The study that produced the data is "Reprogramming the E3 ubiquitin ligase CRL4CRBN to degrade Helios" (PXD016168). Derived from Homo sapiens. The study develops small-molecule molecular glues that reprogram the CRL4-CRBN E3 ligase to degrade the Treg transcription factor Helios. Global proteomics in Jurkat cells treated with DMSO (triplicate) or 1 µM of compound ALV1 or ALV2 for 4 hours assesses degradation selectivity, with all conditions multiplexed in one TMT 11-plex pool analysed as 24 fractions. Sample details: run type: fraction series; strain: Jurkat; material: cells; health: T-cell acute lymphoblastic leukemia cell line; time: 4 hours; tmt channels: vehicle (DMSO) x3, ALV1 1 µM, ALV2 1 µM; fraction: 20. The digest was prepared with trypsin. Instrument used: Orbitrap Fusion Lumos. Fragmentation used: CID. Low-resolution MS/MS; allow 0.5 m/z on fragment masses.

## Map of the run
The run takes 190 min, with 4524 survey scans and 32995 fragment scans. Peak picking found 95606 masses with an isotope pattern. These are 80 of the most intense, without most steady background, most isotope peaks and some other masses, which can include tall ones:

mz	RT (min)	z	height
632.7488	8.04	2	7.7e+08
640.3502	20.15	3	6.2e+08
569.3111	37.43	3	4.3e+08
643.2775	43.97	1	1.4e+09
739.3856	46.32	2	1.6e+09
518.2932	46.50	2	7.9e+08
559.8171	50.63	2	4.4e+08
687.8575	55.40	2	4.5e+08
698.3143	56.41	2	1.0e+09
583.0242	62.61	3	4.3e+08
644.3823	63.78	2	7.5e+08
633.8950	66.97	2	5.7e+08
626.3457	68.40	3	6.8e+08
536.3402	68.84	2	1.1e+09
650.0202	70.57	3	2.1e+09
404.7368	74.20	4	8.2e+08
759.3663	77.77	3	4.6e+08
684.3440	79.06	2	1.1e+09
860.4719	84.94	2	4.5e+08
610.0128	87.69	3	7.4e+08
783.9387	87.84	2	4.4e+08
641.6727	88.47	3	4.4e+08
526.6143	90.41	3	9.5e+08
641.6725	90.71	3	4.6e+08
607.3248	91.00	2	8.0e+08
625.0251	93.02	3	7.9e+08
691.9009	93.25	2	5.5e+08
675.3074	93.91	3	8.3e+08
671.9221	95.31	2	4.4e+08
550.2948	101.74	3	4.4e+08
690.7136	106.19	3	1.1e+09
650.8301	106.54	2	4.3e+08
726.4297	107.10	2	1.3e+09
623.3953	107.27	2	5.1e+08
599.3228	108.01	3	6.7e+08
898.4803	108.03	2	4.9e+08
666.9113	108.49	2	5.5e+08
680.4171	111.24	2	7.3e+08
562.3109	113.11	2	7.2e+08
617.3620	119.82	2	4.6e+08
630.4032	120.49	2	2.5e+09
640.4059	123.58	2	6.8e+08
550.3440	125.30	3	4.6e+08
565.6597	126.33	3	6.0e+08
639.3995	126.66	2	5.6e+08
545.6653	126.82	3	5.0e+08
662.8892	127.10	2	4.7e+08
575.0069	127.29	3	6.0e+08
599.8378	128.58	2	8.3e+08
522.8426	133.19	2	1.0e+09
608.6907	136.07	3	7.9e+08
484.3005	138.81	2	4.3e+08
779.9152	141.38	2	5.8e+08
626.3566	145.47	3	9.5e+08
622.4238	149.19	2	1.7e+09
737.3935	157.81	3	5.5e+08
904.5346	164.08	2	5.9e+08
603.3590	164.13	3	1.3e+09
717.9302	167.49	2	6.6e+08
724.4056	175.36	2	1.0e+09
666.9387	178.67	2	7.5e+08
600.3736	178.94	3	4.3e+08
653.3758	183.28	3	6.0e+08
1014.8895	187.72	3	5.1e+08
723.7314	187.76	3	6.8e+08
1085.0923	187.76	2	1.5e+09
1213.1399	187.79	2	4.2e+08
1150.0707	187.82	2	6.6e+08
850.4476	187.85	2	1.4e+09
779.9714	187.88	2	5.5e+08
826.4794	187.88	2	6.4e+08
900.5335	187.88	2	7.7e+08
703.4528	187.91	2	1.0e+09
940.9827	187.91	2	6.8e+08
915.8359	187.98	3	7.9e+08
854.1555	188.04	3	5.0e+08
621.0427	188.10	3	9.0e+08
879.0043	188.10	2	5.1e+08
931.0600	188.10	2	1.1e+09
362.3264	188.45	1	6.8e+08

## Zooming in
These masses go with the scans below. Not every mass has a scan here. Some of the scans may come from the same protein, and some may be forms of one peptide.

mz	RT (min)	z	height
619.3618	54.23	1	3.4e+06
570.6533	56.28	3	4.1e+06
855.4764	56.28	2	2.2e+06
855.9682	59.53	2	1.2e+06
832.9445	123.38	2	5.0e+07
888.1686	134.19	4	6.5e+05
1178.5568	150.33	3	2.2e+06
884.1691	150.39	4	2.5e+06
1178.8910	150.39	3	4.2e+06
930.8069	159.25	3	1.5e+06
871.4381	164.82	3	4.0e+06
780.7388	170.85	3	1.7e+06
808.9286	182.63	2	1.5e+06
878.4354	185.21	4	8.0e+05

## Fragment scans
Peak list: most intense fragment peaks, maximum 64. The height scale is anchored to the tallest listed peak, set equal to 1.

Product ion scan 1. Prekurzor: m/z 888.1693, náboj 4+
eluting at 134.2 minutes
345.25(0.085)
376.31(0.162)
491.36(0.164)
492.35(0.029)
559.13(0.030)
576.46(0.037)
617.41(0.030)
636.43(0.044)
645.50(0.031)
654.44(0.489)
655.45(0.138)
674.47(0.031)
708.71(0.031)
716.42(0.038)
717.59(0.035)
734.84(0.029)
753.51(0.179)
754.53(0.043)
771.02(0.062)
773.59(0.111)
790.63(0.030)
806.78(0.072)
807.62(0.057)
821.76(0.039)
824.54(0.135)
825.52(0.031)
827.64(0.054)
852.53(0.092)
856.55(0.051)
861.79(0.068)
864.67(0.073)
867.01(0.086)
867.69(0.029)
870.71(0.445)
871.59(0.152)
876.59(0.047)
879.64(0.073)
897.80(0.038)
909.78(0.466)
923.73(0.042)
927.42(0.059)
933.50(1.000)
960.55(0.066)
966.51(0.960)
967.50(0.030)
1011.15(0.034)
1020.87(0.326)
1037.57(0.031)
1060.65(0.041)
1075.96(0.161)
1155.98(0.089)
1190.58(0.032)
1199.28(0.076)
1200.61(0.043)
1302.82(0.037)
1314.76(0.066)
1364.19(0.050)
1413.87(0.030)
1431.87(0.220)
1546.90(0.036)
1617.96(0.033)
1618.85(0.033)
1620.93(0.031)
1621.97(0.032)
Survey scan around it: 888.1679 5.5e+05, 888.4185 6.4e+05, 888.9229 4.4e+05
Proposed peptide: (tmt)-AETDVEEIYHPVM(ox)C(cam)TEC(cam)STEVAVYDK(tmt) [99%]
Protein: E2F-associated phosphoprotein (EAPP, Q56P03)
Peak annotations: 376.31 y1 | 491.36 y2 | 492.35 y2 13C | 636.43 y3-H2O | 654.44 y3 | 655.45 y3 13C | 753.51 y4 | 754.53 y4 13C | 824.54 y5 | 825.52 y5 13C | 856.55 b6-H2O | 923.73 y6 | 1011.15 b15++ | 1075.96 b16++ | 1155.98 b17++ | 1199.28 b18++

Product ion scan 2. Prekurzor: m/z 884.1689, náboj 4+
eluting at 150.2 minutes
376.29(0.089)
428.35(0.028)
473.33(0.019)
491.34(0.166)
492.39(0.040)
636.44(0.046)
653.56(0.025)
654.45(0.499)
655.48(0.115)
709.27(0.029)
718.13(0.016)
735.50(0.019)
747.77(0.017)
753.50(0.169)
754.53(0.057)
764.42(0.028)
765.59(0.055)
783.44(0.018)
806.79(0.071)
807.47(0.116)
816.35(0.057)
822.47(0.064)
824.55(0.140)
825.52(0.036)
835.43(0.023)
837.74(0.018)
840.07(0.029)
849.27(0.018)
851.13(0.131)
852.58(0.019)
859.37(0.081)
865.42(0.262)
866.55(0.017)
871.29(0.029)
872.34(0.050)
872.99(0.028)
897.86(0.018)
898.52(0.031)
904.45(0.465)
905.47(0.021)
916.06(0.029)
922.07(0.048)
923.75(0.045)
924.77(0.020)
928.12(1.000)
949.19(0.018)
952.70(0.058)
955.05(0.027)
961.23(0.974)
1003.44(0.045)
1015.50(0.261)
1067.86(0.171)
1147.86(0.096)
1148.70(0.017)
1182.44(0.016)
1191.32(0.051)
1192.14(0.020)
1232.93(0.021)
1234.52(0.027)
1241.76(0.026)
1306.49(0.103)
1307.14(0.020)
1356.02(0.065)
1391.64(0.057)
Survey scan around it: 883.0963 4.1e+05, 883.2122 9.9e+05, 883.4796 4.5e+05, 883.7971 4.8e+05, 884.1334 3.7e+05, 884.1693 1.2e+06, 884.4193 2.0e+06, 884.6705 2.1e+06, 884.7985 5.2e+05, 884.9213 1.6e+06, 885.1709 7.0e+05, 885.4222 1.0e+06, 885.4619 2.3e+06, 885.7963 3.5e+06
Compared with scan 1, this peptide measures about 16.00 Da lighter. Shared peaks include that scan's y1, y2, y3, y4 and y5. Shifted by that mass, divided by the ion's charge: that scan's b16++ to 1067.86, b17++ to 1147.86, b18++ to 1191.32.
Proposed peptide: (tmt)-AETDVEEIYHPVMC(cam)TEC(cam)STEVAVYDK(tmt) [99%]
Protein: E2F-associated phosphoprotein (EAPP, Q56P03)
Peak annotations: 376.29 y1 | 491.34 y2 | 492.39 y2 13C | 636.44 y3-H2O | 654.45 y3 | 655.48 y3 13C | 753.50 y4 | 754.53 y4 13C | 765.59 y11++ | 824.55 y5 | 825.52 y5 13C | 961.23 y14++ | 1003.44 b7 | 1067.86 b16++ | 1147.86 b17++ | 1191.32 b18++ | 1241.76 b19++ | 1306.49 b20++

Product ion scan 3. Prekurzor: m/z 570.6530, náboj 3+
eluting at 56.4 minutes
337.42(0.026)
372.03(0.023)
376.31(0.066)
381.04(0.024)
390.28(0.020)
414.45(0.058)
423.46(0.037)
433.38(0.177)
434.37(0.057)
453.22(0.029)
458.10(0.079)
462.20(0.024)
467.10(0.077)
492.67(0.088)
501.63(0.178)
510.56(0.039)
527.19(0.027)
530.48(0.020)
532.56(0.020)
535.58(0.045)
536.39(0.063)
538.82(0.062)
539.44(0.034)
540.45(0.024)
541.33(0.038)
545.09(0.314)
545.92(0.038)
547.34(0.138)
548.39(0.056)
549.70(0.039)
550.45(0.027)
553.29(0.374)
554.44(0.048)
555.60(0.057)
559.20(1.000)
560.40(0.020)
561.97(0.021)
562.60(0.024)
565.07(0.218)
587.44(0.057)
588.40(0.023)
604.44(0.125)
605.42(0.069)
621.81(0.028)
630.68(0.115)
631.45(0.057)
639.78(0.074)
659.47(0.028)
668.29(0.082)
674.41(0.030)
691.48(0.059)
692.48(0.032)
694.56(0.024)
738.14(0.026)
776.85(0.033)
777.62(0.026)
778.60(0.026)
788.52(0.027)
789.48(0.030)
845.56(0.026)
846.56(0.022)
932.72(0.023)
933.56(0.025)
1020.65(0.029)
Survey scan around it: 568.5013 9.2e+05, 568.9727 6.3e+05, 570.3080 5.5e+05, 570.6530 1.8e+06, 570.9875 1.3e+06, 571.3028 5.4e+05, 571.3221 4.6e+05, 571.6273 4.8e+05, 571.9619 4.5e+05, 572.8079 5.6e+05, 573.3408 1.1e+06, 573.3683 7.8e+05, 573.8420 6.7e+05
Proposed peptide: (tmt)-LSSLGTGSSSGNGK(tmt) [99%]
Protein: E2F-associated phosphoprotein (EAPP, Q56P03)
Peak annotations: 376.31 y1 | 433.38 y2 | 434.37 y2 13C | 501.63 b9-H2O++ | 545.09 b10-H2O++ | 547.34 y3 | 548.39 y3 13C | 565.07 parent-H2O+++ | 587.44 y4-NH3 | 604.44 y4 | 630.68 b12-H2O++ | 668.29 b13++ | 674.41 y5-NH3 | 691.48 y5 | 692.48 y5 13C | 788.52 b6 | 845.56 b7

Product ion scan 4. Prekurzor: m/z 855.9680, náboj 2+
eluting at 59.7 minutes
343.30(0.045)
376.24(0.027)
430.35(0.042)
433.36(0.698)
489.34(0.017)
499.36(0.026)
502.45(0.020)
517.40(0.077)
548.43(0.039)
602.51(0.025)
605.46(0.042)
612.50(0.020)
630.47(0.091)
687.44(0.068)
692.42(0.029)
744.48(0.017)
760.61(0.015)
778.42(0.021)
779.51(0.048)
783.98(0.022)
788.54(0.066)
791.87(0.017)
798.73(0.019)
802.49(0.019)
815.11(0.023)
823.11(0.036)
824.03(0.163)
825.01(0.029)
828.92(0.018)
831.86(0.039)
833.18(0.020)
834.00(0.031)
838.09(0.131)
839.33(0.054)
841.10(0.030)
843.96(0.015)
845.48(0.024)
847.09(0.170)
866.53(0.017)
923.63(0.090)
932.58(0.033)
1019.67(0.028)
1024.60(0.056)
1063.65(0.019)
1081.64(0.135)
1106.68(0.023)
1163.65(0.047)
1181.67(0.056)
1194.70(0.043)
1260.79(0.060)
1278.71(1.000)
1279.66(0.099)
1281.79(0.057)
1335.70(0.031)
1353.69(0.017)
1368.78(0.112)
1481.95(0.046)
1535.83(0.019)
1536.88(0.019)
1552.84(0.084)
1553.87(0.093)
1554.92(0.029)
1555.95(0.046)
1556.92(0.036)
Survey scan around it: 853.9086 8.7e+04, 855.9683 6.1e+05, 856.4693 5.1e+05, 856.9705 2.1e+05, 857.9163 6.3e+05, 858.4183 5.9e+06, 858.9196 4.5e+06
Against scan 3, the neutral mass is about 0.98 Da heavier. The peaks in common include scan 3's b6, b7, y1 and y2.
Proposed peptide: (tmt)-LSSLGTGSSSGN(deam)GK(tmt) [99%]
Protein: E2F-associated phosphoprotein (EAPP, Q56P03)
Peak annotations: 343.30 b1 | 376.24 y1 | 430.35 b2 | 433.36 y2 | 499.36 b3-H2O | 517.40 b3 | 548.43 y3 | 602.51 a4 | 605.46 y4 | 612.50 b4-H2O | 630.47 b4 | 687.44 b5 | 692.42 y5 | 779.51 y6 | 788.54 b6 | 845.48 b7 | 847.09 parent-H2O++ | 923.63 y8 | 932.58 b8 | 1019.67 b9 | 1024.60 y9 | 1081.64 y10 | 1106.68 b10 | 1163.65 b11 | 1194.70 y11 | 1260.79 b12-H2O | 1278.71 b12 | 1279.66 b12 13C | 1281.79 y12 | 1335.70 b13 | 1368.78 y13

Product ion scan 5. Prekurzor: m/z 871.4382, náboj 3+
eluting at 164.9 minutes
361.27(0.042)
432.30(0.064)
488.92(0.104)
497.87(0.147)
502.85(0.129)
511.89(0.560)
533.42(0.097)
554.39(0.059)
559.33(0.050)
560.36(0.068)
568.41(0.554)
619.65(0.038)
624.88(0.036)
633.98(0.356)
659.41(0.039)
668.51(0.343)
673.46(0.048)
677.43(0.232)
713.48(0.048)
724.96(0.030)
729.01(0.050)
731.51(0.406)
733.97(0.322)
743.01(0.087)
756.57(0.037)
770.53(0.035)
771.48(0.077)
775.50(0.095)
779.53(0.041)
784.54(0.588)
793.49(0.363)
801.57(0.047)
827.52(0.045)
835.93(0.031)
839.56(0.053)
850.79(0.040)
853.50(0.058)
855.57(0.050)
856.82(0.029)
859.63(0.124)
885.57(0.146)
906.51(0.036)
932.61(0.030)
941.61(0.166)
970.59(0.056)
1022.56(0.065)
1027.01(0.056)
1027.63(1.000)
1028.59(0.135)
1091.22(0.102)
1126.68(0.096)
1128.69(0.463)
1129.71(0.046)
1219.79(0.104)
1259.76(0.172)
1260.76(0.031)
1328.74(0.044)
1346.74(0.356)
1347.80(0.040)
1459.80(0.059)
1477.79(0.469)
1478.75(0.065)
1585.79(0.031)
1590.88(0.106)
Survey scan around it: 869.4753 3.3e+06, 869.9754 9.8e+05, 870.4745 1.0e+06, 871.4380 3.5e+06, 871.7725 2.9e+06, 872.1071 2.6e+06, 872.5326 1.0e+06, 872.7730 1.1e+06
Proposed peptide: (tmt)-MATPTPGHIMSMTPEQLQAWR [99%]
Protein: Splicing factor 3B subunit 1 (SF3B1, O75533)
Peak annotations: 502.85 b8-H2O++ | 511.89 b8++ | 533.42 b3 | 560.36 y4 | 568.41 b9++ | 624.88 b10-H2O++ | 633.98 b10++ | 668.51 b11-H2O++ | 673.46 y5 | 677.43 b11++ | 713.48 b5-H2O | 731.51 b5 | 733.97 b12-H2O++ | 743.01 b12++ | 784.54 b13-H2O++ or y6-NH3 | 793.49 b13++ | 801.57 y6 | 855.57 y14-H2O++ | 885.57 b7 | 906.51 b15++ | 932.61 y16-H2O++ | 941.61 y16++ | 970.59 b16++ | 1022.56 b8 | 1027.01 b17++ | 1027.63 y8 | 1028.59 y8 13C | 1091.22 y19++ or b18++ | 1126.68 y20++ or b19++ | 1128.69 y9 | 1129.71 y9 13C | 1219.79 b20++ | 1259.76 y10 | 1260.76 y10 13C | 1328.74 y11-H2O | 1346.74 y11 | 1347.80 y11 13C | 1459.80 y12-H2O | 1477.79 y12 | 1478.75 y12 13C | 1585.79 b13 | 1590.88 y13

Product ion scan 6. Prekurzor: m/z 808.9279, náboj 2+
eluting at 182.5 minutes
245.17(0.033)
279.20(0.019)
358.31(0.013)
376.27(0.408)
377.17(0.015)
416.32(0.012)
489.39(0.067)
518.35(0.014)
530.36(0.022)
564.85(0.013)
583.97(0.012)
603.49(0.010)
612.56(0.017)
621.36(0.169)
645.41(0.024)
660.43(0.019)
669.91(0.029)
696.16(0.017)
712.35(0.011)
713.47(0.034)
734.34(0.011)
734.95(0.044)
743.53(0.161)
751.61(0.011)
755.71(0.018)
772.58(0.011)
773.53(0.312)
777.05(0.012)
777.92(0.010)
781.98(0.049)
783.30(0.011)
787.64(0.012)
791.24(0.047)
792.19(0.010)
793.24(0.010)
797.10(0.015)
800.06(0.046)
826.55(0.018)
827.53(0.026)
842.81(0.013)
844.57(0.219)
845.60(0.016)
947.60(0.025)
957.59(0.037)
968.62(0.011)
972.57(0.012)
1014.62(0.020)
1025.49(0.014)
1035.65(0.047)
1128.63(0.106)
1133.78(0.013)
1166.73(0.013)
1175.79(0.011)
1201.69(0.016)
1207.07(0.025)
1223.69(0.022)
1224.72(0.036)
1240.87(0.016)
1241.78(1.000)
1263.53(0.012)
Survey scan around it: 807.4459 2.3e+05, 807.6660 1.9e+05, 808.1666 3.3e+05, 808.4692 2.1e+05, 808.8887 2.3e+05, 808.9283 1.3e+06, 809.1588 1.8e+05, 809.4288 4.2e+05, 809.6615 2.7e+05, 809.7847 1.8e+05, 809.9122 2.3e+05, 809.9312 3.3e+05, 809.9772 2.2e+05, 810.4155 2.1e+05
Proposed peptide: (tmt)-SVNDQPSGNLPFL [99%]
Protein: Splicing factor 3B subunit 1 (SF3B1, O75533)
Peak annotations: 376.27 y3 | 377.17 y3 13C | 489.39 y4 | 530.36 b3 | 645.41 b4 | 773.53 b5 | 800.06 parent-H2O++ | 827.53 y8-NH3 | 844.57 y8 | 845.60 y8 13C | 957.59 b7 | 1128.63 b9 | 1223.69 b10-H2O | 1224.72 b10-NH3 | 1241.78 b10

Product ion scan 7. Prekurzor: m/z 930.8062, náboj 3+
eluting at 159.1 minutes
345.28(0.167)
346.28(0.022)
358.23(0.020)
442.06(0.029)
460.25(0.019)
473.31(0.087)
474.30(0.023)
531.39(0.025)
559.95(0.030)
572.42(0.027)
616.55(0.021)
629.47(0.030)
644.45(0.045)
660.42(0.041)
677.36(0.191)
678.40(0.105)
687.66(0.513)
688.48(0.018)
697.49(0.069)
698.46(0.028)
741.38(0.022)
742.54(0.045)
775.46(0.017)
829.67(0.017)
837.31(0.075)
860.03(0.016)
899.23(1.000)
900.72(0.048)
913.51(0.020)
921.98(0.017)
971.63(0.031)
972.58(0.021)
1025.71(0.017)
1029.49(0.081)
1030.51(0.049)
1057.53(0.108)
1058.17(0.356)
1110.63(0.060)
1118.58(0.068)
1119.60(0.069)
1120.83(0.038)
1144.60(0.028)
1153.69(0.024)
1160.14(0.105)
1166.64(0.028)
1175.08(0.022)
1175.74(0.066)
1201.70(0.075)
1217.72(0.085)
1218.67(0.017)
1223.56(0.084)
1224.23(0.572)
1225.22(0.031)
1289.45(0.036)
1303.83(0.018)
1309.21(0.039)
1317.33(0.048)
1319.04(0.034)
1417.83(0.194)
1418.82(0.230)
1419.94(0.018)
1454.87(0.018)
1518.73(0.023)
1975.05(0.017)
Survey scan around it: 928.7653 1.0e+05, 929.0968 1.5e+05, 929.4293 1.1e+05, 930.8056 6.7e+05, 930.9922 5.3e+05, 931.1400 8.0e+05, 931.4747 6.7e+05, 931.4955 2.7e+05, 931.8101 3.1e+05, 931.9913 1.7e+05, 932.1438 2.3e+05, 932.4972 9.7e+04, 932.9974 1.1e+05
Proposed peptide: (tmt)-QDVGISAAFLADVRPQTDGC(cam)N(deam)GLR [98%]
Protein: General transcription factor IIH subunit 1 (GTF2H1, P32780)
Peak annotations: 345.28 y3 | 358.23 b1 | 460.25 y4 | 473.31 b2 | 474.30 b2 13C | 572.42 b3 | 629.47 b4 | 660.42 y6-NH3 | 677.36 y6 | 678.40 y6 13C | 687.66 y12++ | 742.54 b5 | 900.72 b7 | 971.63 b8 | 1057.53 b18++ | 1223.56 b21++ | 1417.83 b12

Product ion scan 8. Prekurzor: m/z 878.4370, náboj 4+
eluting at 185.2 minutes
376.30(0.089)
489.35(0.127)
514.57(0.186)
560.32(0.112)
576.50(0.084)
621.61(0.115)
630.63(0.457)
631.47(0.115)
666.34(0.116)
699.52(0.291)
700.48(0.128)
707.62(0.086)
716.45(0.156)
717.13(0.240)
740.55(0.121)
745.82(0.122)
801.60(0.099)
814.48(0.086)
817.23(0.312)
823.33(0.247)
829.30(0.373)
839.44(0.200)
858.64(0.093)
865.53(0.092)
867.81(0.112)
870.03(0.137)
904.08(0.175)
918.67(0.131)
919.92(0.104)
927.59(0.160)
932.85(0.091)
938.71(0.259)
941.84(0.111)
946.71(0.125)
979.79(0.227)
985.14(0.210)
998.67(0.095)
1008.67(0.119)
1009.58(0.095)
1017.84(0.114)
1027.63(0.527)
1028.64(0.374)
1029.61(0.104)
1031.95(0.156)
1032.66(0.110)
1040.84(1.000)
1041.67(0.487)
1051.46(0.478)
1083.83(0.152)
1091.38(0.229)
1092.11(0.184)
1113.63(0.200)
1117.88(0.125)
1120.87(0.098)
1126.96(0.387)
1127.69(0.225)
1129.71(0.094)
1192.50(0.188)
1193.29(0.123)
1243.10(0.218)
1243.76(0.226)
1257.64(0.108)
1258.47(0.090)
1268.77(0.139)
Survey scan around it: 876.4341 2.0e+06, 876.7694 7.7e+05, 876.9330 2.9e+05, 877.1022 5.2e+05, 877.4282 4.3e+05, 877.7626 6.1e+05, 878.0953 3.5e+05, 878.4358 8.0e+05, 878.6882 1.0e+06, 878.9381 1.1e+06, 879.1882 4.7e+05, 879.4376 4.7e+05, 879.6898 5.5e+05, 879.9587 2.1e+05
Relative to scan 5, the neutral mass is about 898.43 Da heavier. Shared peaks include scan 5's y4, y6, y8 and y16++. Moved by the same mass, divided by the ion's charge: that scan's b9++ to 1017.84 (b18++ here).
Proposed peptide: (tmt)-TPIGTPAMNM(ox)ATPTPGHIMSMTPEQLQAWR [70%] / (tmt)-TPIGTPAM(ox)NMATPTPGHIMSMTPEQLQAWR [15%]
Protein: Splicing factor 3B subunit 1 (SF3B1, O75533)
Peak annotations for the first candidate: 560.32 y4 | 630.63 y10++ or b10++ | 699.52 b5 | 700.48 b5 13C | 801.60 y6 | 941.84 y16++ | 998.67 b8 | 1008.67 b18-H2O++ | 1017.84 b18++ | 1027.63 y8 | 1028.64 y8 13C | 1040.84 y18++ | 1091.38 y19++ | 1126.96 y20++ or b20++

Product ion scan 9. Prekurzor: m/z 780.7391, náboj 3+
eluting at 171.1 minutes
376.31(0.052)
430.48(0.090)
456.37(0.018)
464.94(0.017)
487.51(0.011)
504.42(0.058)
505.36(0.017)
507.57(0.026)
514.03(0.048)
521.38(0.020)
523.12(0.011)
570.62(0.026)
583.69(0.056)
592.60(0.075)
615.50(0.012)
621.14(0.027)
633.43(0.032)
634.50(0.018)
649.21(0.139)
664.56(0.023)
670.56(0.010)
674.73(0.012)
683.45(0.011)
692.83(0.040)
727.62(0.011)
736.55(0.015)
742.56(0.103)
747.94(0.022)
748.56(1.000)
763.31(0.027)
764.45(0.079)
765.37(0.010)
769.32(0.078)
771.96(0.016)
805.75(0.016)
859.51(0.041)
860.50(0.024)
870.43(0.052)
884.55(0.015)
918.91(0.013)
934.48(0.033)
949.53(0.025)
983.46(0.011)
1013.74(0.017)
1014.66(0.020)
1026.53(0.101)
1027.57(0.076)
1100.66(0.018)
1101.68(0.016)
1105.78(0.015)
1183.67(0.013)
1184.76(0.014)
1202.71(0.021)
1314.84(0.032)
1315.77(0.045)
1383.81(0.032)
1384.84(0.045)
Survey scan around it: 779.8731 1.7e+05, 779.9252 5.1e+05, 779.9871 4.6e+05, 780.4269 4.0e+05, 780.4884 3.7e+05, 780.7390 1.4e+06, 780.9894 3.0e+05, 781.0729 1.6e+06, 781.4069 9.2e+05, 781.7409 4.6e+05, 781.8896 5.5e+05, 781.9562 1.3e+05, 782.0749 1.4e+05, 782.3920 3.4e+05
Proposed peptide: (tmt)-LLVDVDESTLS(ph)PEEQK(tmt) [98%]
Protein: Splicing factor 3B subunit 1 (SF3B1, O75533)
Peak annotations: 376.31 y1 | 430.48 y5++ | 504.42 y2 | 505.36 y2 13C | 514.03 y6++ | 521.38 y7-H3PO4++ | 621.14 y8++ | 633.43 y3 | 649.21 b10-H2O++ | 664.56 y9++ | 748.56 parent-H3PO4+++ | 859.51 y5 | 860.50 y5 13C | 1026.53 y6 | 1027.57 y6 13C | 1100.66 b8 | 1101.68 b8 13C | 1314.84 b10 | 1383.81 b11-H3PO4

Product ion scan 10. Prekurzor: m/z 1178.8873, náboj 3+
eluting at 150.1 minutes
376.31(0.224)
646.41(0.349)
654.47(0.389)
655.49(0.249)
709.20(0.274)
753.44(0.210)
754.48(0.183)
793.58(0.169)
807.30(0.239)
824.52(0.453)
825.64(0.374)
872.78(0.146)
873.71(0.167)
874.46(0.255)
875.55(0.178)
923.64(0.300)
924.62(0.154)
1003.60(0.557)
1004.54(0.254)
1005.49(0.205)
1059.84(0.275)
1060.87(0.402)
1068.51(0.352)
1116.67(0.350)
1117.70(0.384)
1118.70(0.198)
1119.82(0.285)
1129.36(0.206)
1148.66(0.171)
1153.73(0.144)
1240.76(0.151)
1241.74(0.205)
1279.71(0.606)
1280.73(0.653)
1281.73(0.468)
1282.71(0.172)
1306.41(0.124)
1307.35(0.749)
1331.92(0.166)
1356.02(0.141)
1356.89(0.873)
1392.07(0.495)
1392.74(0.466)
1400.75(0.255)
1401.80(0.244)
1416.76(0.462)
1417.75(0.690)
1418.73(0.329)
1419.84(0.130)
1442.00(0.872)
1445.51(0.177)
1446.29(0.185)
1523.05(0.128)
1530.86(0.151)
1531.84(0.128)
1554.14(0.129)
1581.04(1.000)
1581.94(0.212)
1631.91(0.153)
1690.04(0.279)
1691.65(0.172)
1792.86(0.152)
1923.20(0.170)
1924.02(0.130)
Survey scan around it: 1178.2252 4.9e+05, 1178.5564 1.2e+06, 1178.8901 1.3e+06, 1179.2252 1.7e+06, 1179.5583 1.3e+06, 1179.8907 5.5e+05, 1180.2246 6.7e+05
Proposed peptide: (tmt)-AETDVEEIYHPVMC(cam)TEC(cam)STEVAVYDK(tmt) with an M+1 precursor [99%]
Protein: E2F-associated phosphoprotein (EAPP, Q56P03)
Peak annotations: 376.31 y1 | 646.41 b4 | 654.47 y3 | 709.20 b10++ | 753.44 y4 | 824.52 y5 | 872.78 b13++ | 874.46 b6 | 875.55 b6 13C | 923.64 y6 | 924.62 y6 13C | 1003.60 b7 | 1004.54 b7 13C | 1059.84 y16++ | 1116.67 b8 | 1153.73 y8 | 1240.76 y9 | 1241.74 b19++ | 1279.71 b9 | 1306.41 b20++ | 1356.02 b21++ | 1400.75 y10 | 1401.80 y10 13C | 1416.76 b10

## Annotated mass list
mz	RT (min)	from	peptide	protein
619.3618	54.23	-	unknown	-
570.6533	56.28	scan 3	(tmt)-LSSLGTGSSSGNGK(tmt)	EAPP
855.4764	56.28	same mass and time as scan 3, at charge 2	(tmt)-LSSLGTGSSSGNGK(tmt)	EAPP
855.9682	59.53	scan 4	(tmt)-LSSLGTGSSSGN(deam)GK(tmt)	EAPP
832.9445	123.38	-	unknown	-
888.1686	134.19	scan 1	(tmt)-AETDVEEIYHPVM(ox)C(cam)TEC(cam)STEVAVYDK(tmt)	EAPP
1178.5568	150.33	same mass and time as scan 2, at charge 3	(tmt)-AETDVEEIYHPVMC(cam)TEC(cam)STEVAVYDK(tmt)	EAPP
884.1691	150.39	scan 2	(tmt)-AETDVEEIYHPVMC(cam)TEC(cam)STEVAVYDK(tmt)	EAPP
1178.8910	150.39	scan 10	(tmt)-AETDVEEIYHPVMC(cam)TEC(cam)STEVAVYDK(tmt) with an M+1 precursor	EAPP
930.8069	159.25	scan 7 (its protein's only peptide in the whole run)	(tmt)-QDVGISAAFLADVRPQTDGC(cam)N(deam)GLR	GTF2H1 (rests on one peptide)
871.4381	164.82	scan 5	(tmt)-MATPTPGHIMSMTPEQLQAWR	SF3B1
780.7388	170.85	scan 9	(tmt)-LLVDVDESTLS(ph)PEEQK(tmt)	SF3B1
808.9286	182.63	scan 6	(tmt)-SVNDQPSGNLPFL	SF3B1
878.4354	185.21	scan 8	(tmt)-TPIGTPAMNM(ox)ATPTPGHIMSMTPEQLQAWR (site uncertain)	SF3B1

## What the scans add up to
- Scans 1, 2, 3, 4 and 10: 2 peptides of E2F-associated phosphoprotein (EAPP, Q56P03). These scans cover residues 80-93 and 246-271 of its 285 residues.
- Scans 5, 6, 8 and 9: 4 peptides of Splicing factor 3B subunit 1 (SF3B1, O75533). These scans cover residues 358-387, 455-467 and 478-493 of its 1304 residues.